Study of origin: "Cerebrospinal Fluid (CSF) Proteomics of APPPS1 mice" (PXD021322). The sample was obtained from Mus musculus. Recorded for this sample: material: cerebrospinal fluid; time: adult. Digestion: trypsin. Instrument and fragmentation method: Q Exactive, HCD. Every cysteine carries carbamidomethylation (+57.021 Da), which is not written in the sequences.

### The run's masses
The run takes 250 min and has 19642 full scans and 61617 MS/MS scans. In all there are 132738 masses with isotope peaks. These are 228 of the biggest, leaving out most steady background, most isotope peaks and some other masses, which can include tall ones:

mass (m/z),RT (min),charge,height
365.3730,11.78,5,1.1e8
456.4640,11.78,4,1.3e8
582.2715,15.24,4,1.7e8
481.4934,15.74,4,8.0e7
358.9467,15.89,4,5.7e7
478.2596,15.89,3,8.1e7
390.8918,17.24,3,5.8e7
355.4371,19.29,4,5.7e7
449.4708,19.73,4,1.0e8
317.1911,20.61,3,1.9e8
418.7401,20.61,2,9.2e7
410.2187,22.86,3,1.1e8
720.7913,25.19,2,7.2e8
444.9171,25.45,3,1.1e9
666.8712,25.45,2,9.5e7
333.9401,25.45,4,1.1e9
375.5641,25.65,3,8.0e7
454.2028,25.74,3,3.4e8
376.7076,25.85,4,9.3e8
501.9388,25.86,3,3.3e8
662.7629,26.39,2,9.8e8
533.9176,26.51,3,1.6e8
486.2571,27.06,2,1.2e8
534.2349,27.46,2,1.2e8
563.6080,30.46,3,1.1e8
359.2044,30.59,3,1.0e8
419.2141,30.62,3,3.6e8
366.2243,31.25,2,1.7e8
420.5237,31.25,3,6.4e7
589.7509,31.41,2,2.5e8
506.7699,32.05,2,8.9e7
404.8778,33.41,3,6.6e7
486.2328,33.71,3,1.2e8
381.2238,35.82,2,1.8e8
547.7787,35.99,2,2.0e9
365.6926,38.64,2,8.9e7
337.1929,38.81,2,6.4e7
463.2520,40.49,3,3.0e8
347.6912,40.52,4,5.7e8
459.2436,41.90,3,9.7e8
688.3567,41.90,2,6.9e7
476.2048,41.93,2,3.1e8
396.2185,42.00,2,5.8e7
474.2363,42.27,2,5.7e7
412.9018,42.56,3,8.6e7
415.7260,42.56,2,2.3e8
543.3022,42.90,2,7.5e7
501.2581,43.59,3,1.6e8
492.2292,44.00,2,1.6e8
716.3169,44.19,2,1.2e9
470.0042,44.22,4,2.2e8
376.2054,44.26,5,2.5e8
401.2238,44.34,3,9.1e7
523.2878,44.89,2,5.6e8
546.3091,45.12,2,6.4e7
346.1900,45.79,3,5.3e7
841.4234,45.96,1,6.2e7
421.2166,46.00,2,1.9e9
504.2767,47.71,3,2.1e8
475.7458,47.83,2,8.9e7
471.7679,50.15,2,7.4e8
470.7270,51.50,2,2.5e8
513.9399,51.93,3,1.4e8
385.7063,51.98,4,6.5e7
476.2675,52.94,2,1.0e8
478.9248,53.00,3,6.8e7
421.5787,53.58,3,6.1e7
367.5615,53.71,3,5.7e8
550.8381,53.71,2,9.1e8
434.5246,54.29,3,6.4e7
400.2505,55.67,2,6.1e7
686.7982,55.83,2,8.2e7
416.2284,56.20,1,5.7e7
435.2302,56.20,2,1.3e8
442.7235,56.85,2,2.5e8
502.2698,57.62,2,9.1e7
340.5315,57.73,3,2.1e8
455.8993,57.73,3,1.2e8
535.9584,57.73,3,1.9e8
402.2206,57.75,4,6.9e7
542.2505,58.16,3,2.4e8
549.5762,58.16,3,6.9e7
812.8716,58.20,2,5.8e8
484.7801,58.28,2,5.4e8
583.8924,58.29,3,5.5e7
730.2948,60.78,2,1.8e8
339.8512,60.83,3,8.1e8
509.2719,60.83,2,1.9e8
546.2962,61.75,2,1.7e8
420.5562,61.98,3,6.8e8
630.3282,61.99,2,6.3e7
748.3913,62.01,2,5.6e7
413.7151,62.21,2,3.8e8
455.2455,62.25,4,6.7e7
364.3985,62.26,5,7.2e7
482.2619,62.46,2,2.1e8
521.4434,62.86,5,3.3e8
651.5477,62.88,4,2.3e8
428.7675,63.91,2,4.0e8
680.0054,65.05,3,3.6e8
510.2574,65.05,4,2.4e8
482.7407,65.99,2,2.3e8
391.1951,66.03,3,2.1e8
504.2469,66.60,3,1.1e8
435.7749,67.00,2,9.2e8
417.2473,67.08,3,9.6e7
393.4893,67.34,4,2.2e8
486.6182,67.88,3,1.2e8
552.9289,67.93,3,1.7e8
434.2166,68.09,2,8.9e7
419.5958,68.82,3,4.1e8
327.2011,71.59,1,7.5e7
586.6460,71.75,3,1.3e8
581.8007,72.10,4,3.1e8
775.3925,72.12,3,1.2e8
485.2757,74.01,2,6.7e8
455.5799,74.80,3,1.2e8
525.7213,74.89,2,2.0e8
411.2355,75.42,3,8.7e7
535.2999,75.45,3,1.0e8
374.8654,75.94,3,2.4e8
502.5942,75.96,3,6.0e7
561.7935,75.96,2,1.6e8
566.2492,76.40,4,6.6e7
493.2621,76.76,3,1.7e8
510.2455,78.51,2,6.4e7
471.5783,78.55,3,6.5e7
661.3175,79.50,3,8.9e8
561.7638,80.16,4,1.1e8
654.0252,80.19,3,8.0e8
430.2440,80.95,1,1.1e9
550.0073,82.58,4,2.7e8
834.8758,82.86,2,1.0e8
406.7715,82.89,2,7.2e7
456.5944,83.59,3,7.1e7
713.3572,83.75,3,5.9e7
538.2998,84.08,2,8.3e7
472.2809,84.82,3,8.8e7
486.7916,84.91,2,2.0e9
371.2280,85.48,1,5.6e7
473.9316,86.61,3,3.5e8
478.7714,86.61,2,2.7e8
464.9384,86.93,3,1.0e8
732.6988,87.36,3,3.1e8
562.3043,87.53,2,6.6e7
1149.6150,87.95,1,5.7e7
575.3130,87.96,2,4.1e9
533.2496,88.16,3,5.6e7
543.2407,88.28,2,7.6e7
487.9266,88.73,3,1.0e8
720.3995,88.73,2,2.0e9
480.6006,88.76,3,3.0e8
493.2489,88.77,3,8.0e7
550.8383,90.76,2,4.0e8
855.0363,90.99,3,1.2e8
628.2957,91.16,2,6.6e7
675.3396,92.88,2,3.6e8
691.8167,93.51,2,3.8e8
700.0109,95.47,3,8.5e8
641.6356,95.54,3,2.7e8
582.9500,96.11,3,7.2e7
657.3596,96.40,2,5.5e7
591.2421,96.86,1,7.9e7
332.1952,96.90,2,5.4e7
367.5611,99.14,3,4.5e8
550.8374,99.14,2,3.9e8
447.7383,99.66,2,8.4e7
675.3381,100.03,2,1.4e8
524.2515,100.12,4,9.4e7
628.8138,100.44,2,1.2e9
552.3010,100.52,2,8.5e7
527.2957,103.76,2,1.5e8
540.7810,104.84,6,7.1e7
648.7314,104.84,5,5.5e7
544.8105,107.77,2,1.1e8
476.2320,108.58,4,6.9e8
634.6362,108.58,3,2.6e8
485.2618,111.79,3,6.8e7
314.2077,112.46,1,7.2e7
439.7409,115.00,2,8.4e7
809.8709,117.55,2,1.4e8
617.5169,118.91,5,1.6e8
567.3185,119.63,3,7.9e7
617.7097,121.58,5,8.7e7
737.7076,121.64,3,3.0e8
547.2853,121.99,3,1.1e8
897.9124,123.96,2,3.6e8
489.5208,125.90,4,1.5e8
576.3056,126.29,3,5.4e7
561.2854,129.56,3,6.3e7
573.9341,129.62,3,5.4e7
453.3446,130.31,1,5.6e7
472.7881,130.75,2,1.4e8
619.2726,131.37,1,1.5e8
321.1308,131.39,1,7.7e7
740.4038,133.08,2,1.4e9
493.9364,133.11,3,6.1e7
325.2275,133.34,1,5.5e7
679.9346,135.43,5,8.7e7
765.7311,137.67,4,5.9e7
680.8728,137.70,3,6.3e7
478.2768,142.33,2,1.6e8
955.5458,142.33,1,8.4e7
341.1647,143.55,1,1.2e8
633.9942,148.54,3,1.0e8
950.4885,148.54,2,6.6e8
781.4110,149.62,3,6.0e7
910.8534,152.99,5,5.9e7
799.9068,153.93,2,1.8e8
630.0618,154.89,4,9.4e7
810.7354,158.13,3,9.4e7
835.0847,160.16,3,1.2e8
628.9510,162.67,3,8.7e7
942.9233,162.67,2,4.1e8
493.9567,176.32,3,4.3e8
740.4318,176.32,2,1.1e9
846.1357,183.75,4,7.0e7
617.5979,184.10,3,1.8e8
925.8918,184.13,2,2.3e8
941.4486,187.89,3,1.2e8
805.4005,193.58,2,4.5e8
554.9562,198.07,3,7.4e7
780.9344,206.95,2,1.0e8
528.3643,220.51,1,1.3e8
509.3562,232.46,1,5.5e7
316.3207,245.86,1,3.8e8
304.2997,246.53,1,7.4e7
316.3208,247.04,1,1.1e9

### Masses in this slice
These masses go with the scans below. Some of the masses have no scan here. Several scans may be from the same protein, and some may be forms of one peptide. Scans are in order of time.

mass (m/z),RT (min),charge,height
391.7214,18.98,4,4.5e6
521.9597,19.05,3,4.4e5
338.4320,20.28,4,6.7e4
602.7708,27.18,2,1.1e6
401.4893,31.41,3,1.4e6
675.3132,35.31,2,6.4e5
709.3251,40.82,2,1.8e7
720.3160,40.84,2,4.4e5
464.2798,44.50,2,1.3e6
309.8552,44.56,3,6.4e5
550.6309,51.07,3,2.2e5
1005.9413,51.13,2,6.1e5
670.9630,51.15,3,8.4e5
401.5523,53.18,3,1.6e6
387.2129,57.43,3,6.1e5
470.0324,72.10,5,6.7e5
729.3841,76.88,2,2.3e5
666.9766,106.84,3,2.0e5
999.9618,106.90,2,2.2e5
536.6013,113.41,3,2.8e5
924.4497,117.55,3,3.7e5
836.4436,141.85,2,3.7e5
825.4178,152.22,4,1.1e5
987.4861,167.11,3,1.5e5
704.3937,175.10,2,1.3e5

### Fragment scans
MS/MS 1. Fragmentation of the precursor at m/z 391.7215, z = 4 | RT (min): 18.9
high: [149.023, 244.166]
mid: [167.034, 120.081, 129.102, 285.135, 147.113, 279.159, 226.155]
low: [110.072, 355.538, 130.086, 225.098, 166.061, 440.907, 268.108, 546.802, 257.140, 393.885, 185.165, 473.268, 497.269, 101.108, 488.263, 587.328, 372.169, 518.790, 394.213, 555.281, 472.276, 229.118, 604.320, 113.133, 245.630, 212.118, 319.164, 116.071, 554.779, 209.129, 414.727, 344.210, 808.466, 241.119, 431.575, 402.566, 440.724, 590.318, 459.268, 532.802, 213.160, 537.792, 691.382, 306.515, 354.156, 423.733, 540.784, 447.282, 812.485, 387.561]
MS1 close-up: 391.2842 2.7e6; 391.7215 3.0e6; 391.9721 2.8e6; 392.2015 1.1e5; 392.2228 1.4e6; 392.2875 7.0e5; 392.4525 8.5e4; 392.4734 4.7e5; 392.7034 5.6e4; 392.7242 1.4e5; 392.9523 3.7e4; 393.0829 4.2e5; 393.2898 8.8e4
Interpreted peaks:
- y1, 147.113
- y2, 244.166
- y4, 472.276
- b2, 285.135
- b3, 372.169
- b5^2+, 319.164
- b7^2+, 440.724
- b8^2+, 497.269
- b9^2+, 546.802
- b10^3+, 402.566
- b11^3+, 440.907
- y1-18, 129.102
- y1-17, 130.086
- y2-18, 226.155
- b3-18, 354.156
- b8-18^2+, 488.263
- b9-18^2+, 537.792
- a2, 257.140
- imm. K, 101.108
- imm. H, 110.072
- imm. F, 120.081
Sequence: FHSHKDKLVLDPK
Match probability: 99%
From: Osteopontin (Spp1, P10923)

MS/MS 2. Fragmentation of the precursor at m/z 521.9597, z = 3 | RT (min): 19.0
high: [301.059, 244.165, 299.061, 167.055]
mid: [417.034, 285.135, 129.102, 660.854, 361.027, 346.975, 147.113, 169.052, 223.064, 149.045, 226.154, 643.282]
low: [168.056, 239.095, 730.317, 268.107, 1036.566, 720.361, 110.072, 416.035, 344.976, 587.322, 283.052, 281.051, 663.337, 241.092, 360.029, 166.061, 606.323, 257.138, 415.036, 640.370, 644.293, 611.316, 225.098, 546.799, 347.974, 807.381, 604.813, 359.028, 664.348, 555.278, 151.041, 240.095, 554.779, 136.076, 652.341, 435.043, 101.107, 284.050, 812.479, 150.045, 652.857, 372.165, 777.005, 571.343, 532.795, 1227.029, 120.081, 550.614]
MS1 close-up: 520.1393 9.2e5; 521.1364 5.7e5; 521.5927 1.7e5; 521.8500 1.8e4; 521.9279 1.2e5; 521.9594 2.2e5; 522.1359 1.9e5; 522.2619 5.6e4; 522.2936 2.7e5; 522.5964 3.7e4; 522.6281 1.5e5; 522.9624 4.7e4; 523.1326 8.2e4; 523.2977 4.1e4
The same neutral mass as scan 1, at another charge and at about the same time. Recurring here: scan 1's b2, b3, b9^2+, y1 and y2.
Interpreted peaks:
- y1, 147.113
- y2, 244.165
- y5, 571.343
- y11^2+, 640.370
- b2, 285.135
- b3, 372.165
- b9^2+, 546.799
- b11^2+, 660.854
- y1-18, 129.102
- y2-18, 226.154
- b11-17^2+, 652.341
- a2, 257.138
- imm. K, 101.107
- imm. H, 110.072
- imm. F, 120.081
Sequence: FHSHKDKLVLDPK
Match probability: 99%
From: Osteopontin (Spp1, P10923)

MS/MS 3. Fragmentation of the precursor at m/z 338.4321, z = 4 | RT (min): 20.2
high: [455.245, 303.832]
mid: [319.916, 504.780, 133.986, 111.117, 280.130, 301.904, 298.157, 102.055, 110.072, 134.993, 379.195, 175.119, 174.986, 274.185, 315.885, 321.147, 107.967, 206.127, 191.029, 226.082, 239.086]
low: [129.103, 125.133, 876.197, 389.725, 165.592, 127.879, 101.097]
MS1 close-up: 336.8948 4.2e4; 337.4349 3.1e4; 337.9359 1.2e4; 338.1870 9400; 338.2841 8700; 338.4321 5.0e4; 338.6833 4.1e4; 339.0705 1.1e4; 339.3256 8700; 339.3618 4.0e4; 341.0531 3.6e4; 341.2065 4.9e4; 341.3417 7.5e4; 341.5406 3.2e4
Interpreted peaks:
- y1, 175.119
- y2, 274.185
- y3^2+, 206.127
- y6^2+, 389.725
- y7^2+, 455.245
- y7^3+, 303.832
- y8^2+, 504.780
- b2-18, 226.082
- a1, 102.055
- imm. H, 110.072
Sequence: ENVVMRPNHVR
Match probability: 99%
From: WAP, Kazal, immunoglobulin, Kunitz and NTR domain-containing protein 2 (Wfikkn2, Q7TQN3)

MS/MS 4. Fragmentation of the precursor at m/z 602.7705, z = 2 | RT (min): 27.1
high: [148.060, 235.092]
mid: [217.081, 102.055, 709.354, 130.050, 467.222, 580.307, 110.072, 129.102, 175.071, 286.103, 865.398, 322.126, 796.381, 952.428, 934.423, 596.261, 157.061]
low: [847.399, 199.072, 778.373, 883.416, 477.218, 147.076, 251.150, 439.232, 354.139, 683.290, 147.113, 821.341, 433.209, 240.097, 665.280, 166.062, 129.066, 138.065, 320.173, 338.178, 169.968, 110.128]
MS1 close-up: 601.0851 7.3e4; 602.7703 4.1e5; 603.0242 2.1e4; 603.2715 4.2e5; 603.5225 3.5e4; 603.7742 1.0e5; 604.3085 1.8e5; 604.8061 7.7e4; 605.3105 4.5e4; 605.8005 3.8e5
Interpreted peaks:
- y1, 148.060
- y2, 235.092
- y3, 322.126
- b3, 338.178
- b4, 467.222
- b5, 580.307
- b6, 709.354
- b7, 796.381
- b8, 883.416
- y1-18, 130.050
- y2-18, 217.081
- b3-18, 320.173
- b7-18, 778.373
- b8-18, 865.398
- b8-18^2+, 433.209
- b9-18, 952.428
- a4, 439.232
- internal SS-28, 147.076
- internal SS-18, 157.061
- internal SS, 175.071
- internal SHE, 354.139
- imm. E, 102.055
- imm. H, 110.072
Sequence: ISHELESSSSE
Match probability: 99%
From: Osteopontin (Spp1, P10923)

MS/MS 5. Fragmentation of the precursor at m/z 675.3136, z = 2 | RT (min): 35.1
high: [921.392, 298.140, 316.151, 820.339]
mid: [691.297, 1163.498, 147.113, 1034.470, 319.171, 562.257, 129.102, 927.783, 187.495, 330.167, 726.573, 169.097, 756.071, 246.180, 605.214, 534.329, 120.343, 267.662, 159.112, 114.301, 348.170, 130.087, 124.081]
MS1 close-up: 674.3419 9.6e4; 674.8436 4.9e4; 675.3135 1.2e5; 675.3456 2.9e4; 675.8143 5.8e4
Interpreted peaks:
- y3, 319.171
- y5, 562.257
- y6, 691.297
- y7, 820.339
- y8, 921.392
- y9, 1034.470
- y10, 1163.498
- b3, 316.151
- b2-18, 169.097
- b3-18, 298.140
- a2, 159.112
- internal SEL, 330.167
Sequence: VSELTEEQDSGR
Match probability: 99%
From: WAP, Kazal, immunoglobulin, Kunitz and NTR domain-containing protein 2 (Wfikkn2, Q7TQN3)

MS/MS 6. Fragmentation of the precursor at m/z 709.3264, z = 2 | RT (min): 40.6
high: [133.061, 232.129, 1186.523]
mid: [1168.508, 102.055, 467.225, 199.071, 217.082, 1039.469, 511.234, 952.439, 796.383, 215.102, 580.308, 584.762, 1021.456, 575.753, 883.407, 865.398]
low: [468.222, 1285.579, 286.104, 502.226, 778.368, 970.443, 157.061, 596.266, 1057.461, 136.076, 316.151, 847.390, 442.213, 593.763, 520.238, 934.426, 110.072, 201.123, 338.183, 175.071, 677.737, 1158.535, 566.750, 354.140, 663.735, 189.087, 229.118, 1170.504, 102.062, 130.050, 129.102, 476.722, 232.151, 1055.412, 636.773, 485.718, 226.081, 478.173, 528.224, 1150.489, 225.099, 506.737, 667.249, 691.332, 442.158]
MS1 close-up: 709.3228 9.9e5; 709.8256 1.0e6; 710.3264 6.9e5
Compared with scan 4, the neutral mass is about 213.11 Da heavier. Recurring here: that scan's b3, b4, b5, b7 and b8.
Interpreted peaks:
- y1, 133.061
- y2, 232.129
- b2, 201.123
- b3, 338.183
- b4, 467.225
- b5, 580.308
- b7, 796.383
- b8, 883.407
- b8^2+, 442.213
- b9, 970.443
- b11, 1186.523
- b11^2+, 593.763
- b12, 1285.579
- y2-17, 215.102
- b6-18, 691.332
- b7-18, 778.368
- b8-18, 865.398
- b9-18, 952.439
- b9-18^2+, 476.722
- b10-18, 1039.469
- b10-18^2+, 520.238
- b11-18, 1168.508
- b11-18^2+, 584.762
- internal SS-18, 157.061
- internal SS, 175.071
- internal ES-28, 189.087
- internal ES-18, 199.071
- internal ES, 217.082
- internal SH, 225.099
- internal EV, 229.118
- internal SEV, 316.151
- internal SHE, 354.140
- imm. E, 102.055
- imm. H, 110.072
Sequence: ISHELESSSSEVN
Match probability: 99%
From: Osteopontin (Spp1, P10923)

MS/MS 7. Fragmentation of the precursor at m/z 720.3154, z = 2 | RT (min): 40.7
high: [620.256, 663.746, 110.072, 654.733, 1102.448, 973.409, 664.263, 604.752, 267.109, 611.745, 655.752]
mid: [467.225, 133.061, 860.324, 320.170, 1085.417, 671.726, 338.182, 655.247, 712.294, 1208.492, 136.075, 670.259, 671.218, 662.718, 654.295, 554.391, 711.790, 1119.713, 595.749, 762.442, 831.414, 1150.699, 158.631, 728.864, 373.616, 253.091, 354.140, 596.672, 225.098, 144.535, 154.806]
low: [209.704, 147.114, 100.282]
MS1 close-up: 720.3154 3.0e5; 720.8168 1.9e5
Compared with scan 6, the neutral mass is about 21.98 Da heavier. The peaks in common include that scan's b3, b4 and y1. Shifted by that mass, divided by the ion's charge: scan 6's b11 to 1208.492, b11^2+ to 604.752.
Interpreted peaks:
- y1, 133.061
- y8, 860.324
- y9, 973.409
- y10, 1102.448
- y11^2+, 620.256
- b3, 338.182
- b4, 467.225
- b11, 1208.492
- b11^2+, 604.752
- b12^2+, 654.295
- y10-17, 1085.417
- y11-17^2+, 611.745
- b3-18, 320.170
- b11-18^2+, 595.749
- internal SH, 225.098
- internal HE, 267.109
- internal SHE, 354.140
- imm. H, 110.072
Sequence: ISHELESSSSEVN with a sodium ion in place of a proton (+21.982 Da); the site is not settled
Match probability: 90%
From: Osteopontin (Spp1, P10923)

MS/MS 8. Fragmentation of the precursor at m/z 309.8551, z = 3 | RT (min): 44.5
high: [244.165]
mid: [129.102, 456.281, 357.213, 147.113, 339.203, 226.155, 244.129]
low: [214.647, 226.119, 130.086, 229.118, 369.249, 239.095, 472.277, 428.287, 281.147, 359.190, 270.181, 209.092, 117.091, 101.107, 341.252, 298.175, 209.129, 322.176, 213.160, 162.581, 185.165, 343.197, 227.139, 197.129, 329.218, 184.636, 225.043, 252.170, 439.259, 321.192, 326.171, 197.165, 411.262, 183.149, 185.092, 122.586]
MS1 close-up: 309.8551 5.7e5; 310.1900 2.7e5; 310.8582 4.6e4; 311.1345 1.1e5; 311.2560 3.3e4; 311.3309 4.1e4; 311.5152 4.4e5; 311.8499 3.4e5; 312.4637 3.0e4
Relative to scan 1, this peptide measures about 636.31 Da lighter. Shared peaks include scan 1's y1, y2 and y4.
Interpreted peaks:
- y1, 147.113
- y2, 244.165
- y2^2+, 122.586
- y3, 359.190
- y4, 472.277
- b2, 244.129
- b3, 357.213
- b4, 456.281
- y1-18, 129.102
- y1-17, 130.086
- y2-18, 226.155
- y2-17, 227.139
- b2-18, 226.119
- b3-18, 339.203
- b4-17, 439.259
- a3, 329.218
- a4, 428.287
- internal LV-28, 185.165
- internal LV, 213.160
- internal LD, 229.118
- internal LDP, 326.171
- internal KLV, 341.252
- imm. K, 101.107
Sequence: DKLVLDPK
Match probability: 99%
From: Osteopontin (Spp1, P10923)

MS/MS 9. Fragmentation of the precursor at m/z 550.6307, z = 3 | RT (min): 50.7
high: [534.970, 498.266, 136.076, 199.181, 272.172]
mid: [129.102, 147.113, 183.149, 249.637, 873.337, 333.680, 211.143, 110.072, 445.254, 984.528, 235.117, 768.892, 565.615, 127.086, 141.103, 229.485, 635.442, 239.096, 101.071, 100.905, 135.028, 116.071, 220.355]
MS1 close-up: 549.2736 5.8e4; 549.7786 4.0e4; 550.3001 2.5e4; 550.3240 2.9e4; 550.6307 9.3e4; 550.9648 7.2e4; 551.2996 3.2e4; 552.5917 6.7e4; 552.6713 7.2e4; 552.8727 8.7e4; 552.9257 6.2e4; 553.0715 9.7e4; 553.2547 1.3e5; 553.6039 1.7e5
Interpreted peaks:
- y2, 272.172
- y4, 498.266
- y4^2+, 249.637
- y6^2+, 333.680
- y15^2+, 768.892
- b2, 211.143
- b4, 445.254
- b10, 984.528
- a2, 183.149
- imm. Q, 101.071
- imm. H, 110.072
Sequence: LPPHPIQSGGPAPEPR
Match probability: 90%
From: Four-jointed box protein 1 (Fjx1, Q8BQB4)

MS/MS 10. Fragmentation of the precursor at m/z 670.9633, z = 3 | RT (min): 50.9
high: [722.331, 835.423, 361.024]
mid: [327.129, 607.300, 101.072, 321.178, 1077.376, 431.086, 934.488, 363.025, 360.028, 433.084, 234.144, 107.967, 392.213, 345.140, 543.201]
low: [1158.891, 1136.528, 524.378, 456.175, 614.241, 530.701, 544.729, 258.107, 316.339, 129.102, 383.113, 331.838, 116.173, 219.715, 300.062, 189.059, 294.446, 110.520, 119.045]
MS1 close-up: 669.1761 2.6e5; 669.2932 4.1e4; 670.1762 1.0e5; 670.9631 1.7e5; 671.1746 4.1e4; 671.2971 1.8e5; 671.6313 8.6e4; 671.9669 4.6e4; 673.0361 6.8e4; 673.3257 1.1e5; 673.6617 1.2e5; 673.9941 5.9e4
Interpreted peaks:
- y2, 234.144
- y3, 321.178
- y4, 392.213
- y6, 607.300
- y7, 722.331
- y8, 835.423
- y9, 934.488
- y11, 1136.528
- b3, 345.140
- b10, 1077.376
- y1-18, 129.102
- b3-18, 327.129
- b4-18, 456.175
- b5-18, 543.201
- b6-18, 614.241
- internal QE, 258.107
- imm. Q, 101.072
Sequence: ESQESADQSDVIDSQASSK
Match probability: 99%
From: Osteopontin (Spp1, P10923)

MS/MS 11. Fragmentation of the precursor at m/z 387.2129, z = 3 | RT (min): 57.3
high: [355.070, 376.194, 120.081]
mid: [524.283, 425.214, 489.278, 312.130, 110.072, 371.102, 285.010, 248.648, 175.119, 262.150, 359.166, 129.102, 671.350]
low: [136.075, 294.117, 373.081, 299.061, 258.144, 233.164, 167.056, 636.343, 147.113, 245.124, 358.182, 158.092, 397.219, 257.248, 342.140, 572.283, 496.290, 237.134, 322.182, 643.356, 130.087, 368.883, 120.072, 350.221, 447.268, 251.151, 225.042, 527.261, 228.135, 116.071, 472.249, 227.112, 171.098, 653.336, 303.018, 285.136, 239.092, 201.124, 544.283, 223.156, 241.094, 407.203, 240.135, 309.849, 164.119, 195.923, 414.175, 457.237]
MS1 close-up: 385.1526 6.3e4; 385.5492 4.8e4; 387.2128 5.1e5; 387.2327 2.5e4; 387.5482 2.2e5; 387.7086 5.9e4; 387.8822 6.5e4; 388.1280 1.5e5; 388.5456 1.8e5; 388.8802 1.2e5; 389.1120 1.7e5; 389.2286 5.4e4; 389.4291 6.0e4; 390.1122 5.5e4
Interpreted peaks:
- y1, 175.119
- y2, 262.150
- y3, 376.194
- y4, 489.278
- y5, 636.343
- b3, 312.130
- b4, 425.214
- b5, 524.283
- b6, 671.350
- y1-17, 158.092
- y2-17, 245.124
- y3-18, 358.182
- y3-17, 359.166
- y4-17, 472.249
- b3-18, 294.117
- b4-18, 407.203
- b6-18, 653.336
- a4, 397.219
- a5, 496.290
- a6, 643.356
- internal HL-28, 223.156
- internal IN, 228.135
- internal HL, 251.151
- internal HLV, 350.221
- imm. H, 110.072
- imm. F, 120.081
Sequence: SSHLVFINSR
Match probability: 99%
From: Collectin-12 (Colec12, Q8K4Q8)

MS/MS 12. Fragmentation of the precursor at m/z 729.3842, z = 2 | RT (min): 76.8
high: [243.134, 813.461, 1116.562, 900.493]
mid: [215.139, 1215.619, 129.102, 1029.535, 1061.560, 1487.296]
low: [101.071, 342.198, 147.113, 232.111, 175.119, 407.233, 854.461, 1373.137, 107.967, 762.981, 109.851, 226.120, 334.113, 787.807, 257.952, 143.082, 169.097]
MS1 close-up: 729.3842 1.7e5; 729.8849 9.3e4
Interpreted peaks:
- y1, 147.113
- y9, 1116.562
- y10, 1215.619
- b2, 243.134
- b3, 342.198
- y1-18, 129.102
- a2, 215.139
- imm. Q, 101.071
Sequence: LEVEGQEQERIK
Match probability: 70%
Next best: anything else - 30%
From: Caldesmon 1 (Cald1, E9QA15), if the peptide is right

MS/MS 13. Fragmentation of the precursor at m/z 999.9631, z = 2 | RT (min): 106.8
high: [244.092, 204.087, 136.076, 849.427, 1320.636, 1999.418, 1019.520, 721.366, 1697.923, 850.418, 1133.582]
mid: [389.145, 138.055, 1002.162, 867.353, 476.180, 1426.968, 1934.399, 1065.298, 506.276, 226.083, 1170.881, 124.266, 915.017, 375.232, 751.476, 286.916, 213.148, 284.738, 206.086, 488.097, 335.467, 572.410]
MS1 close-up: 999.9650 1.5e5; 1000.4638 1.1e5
Interpreted peaks:
- y3, 375.232
- y4, 506.276
- y6, 721.366
- y7, 849.427
- y9, 1019.520
- y10, 1133.582
- b2, 244.092
- b2-18, 226.083
- b3-18, 389.145
- b4-18, 476.180
- imm. Y, 136.076
Sequence: ENYSSVDANGIQSQMLSR
Match probability: 90%
From: Cochlin (Coch, Q62507)

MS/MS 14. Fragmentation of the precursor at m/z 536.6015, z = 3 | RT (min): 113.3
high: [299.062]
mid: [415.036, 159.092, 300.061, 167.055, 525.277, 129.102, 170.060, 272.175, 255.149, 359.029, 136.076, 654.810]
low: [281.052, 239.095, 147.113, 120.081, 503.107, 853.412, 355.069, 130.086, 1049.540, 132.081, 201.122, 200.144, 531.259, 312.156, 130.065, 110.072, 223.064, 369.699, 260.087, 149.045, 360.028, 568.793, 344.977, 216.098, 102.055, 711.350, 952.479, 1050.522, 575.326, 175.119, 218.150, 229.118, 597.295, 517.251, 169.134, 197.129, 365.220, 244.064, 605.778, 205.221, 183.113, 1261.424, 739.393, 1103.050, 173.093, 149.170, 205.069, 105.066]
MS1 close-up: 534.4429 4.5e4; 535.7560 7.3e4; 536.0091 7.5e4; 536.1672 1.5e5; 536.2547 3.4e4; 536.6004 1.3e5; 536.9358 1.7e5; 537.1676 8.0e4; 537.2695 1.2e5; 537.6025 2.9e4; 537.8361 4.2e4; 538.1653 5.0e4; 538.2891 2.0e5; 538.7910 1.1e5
Interpreted peaks:
- y1, 147.113
- y4, 575.326
- y5^2+, 369.699
- y6, 853.412
- y7, 952.479
- y8, 1049.540
- y8^2+, 525.277
- y9^2+, 568.793
- y10^2+, 597.295
- y11^2+, 654.810
- y12^2+, 711.350
- y1-18, 129.102
- y1-17, 130.086
- a2, 272.175
- internal DGS, 260.087
- imm. Y, 136.076
- imm. W, 159.092
Sequence: WLDGSPVDYKNWK
Match probability: 99%
From: Collectin-12 (Colec12, Q8K4Q8)

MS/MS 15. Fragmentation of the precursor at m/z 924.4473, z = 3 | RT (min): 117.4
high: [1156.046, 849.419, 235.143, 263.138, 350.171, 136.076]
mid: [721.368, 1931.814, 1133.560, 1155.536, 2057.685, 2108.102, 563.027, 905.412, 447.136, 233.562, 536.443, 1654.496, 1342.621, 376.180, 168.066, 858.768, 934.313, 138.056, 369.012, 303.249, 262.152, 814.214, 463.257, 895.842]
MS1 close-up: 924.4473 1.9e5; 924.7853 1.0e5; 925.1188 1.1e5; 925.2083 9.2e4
Compared with scan 13, the neutral mass is about 772.41 Da heavier. Recurring here: that scan's y6, y7 and y10.
Interpreted peaks:
- y2, 262.152
- y6, 721.368
- y7, 849.419
- y10, 1133.560
- b2, 263.138
- b3, 350.171
- b4, 463.257
- b17^2+, 905.412
- a2, 235.143
- imm. Y, 136.076
Sequence: VYSLPGRENYSSVDANGIQSQMLSR
Match probability: 90%
From: Cochlin (Coch, Q62507)

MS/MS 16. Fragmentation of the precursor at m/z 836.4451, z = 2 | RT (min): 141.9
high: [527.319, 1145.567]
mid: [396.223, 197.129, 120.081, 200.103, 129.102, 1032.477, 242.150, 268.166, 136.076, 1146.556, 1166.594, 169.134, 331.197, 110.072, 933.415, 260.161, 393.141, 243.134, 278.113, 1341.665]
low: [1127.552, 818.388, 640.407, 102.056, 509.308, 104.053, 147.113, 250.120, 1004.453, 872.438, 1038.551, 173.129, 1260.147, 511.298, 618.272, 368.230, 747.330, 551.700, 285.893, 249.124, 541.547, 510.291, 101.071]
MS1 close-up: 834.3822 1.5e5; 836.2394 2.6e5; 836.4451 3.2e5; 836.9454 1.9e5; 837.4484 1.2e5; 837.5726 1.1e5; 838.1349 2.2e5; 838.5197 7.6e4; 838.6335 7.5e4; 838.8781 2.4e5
Interpreted peaks:
- y2, 260.161
- y3, 331.197
- y5, 527.319
- y6, 640.407
- b6, 618.272
- b8, 818.388
- b9, 933.415
- b10, 1032.477
- b11, 1145.567
- y2-18, 242.150
- y2-17, 243.134
- y5-17, 510.291
- b11-18, 1127.552
- internal PV-28, 169.134
- internal PV, 197.129
- internal AQ, 200.103
- internal PVA, 268.166
- internal PVAQ, 396.223
- imm. Q, 101.071
- imm. E, 102.056
Sequence: SGESKESLDVIPVAQL
Match probability: 90%
From: Osteopontin (Spp1, P10923)

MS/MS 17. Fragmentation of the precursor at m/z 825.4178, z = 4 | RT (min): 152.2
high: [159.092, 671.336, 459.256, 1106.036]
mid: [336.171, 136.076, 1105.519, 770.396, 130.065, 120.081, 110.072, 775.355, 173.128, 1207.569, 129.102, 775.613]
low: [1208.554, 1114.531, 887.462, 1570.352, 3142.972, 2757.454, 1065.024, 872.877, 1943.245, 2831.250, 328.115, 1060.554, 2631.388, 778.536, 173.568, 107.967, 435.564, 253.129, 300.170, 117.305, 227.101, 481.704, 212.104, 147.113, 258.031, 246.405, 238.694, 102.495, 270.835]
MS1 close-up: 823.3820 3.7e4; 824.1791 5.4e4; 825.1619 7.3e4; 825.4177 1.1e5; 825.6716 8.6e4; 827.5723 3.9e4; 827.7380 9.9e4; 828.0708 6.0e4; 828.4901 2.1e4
Interpreted peaks:
- y1, 147.113
- y4, 459.256
- y6, 671.336
- y6^2+, 336.171
- y7, 770.396
- b21^2+, 1114.531
- b22^2+, 1207.569
- y1-18, 129.102
- b21-17^2+, 1106.036
- a2, 173.128
- internal WL, 300.170
- imm. H, 110.072
- imm. Y, 136.076
- imm. W, 159.092
Sequence: VTDSGSSEEKLYSLHPDPIATWLVPDPSQK via the M+2 peak
Match probability: 60%
Next best: anything else - 40%
From: Osteopontin (Spp1, P10923), if the peptide is right

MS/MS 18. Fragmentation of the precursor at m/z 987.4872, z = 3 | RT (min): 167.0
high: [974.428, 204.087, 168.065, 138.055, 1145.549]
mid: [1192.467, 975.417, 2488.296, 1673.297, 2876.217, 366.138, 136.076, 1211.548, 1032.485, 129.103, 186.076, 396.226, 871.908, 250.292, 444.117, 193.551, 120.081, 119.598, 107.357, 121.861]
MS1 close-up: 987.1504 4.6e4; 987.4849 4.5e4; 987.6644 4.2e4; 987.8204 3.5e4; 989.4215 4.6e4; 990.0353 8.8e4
Interpreted peaks:
- y9, 974.428
- y11, 1192.467
- b10, 1032.485
- b11, 1145.549
- y1-18, 129.103
- internal PVAQ, 396.226
Sequence: SGESKESLDVIPVAQLLSMPSDQDNNGK via the M+2 peak
Match probability: 60%
Next best: anything else - 40%
From: Osteopontin (Spp1, P10923), if the peptide is right

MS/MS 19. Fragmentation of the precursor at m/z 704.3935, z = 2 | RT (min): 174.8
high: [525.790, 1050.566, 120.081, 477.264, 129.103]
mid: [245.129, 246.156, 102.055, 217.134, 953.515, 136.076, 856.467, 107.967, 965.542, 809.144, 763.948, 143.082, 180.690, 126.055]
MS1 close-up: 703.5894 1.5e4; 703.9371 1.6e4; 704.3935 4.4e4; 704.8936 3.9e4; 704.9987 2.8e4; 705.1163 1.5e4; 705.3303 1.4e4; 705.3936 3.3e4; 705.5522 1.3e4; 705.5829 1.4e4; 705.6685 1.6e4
Interpreted peaks:
- y2, 246.156
- y7, 856.467
- y8, 953.515
- y8^2+, 477.264
- y9, 1050.566
- y9^2+, 525.790
- b2, 245.129
- a2, 217.134
- imm. F, 120.081
Sequence: FPLPPPLVWDAR
Match probability: 90%
From: Four-jointed box protein 1 (Fjx1, Q8BQB4)

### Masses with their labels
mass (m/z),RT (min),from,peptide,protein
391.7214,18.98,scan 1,FHSHKDKLVLDPK,Spp1
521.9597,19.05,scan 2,FHSHKDKLVLDPK,Spp1
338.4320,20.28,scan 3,ENVVMRPNHVR,Wfikkn2
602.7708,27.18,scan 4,ISHELESSSSE,Spp1
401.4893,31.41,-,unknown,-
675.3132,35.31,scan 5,VSELTEEQDSGR,Wfikkn2
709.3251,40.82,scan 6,ISHELESSSSEVN,Spp1
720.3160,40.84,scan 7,ISHELESSSSEVN + a sodium ion in place of a proton (+21.982 Da) (site open),Spp1
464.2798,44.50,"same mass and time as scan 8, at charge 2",DKLVLDPK,Spp1
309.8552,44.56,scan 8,DKLVLDPK,Spp1
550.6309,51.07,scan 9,LPPHPIQSGGPAPEPR,Fjx1
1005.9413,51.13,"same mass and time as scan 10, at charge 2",ESQESADQSDVIDSQASSK,Spp1
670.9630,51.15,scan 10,ESQESADQSDVIDSQASSK,Spp1
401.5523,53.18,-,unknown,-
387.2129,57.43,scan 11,SSHLVFINSR,Colec12
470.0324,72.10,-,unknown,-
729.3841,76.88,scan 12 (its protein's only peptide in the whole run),LEVEGQEQERIK (uncertain),"Cald1, if the peptide is right (rests on one peptide)"
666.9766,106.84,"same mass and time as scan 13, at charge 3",ENYSSVDANGIQSQMLSR,Coch
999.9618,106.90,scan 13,ENYSSVDANGIQSQMLSR,Coch
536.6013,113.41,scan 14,WLDGSPVDYKNWK,Colec12
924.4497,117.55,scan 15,VYSLPGRENYSSVDANGIQSQMLSR,Coch
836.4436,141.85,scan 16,SGESKESLDVIPVAQL,Spp1
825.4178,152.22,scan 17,VTDSGSSEEKLYSLHPDPIATWLVPDPSQK via the M+2 peak (uncertain),"Spp1, if the peptide is right"
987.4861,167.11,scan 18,SGESKESLDVIPVAQLLSMPSDQDNNGK via the M+2 peak (uncertain),"Spp1, if the peptide is right"
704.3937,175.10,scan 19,FPLPPPLVWDAR,Fjx1

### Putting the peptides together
- Scans 1, 2, 4, 6, 7, 8, 10 and 16: 6 peptides of Osteopontin (Spp1, P10923). These scans cover residues 180-195, 230-248, 258-270 and 282-294 of its 294 residues. Scans 17 and 18 may belong here too.
- Scans 3 and 5: 2 peptides of WAP, Kazal, immunoglobulin, Kunitz and NTR domain-containing protein 2 (Wfikkn2, Q7TQN3). These scans cover residues 246-256 and 464-475 of its 571 residues.
- Scans 9 and 19: 2 peptides of Four-jointed box protein 1 (Fjx1, Q8BQB4). These scans cover residues 46-73 of its 450 residues.
- Scans 11 and 14: 2 peptides of Collectin-12 (Colec12, Q8K4Q8). These scans cover residues 639-648 and 679-691 of its 742 residues.
- Scans 13 and 15: 2 peptides of Cochlin (Coch, Q62507). These scans cover residues 94-118 of its 552 residues.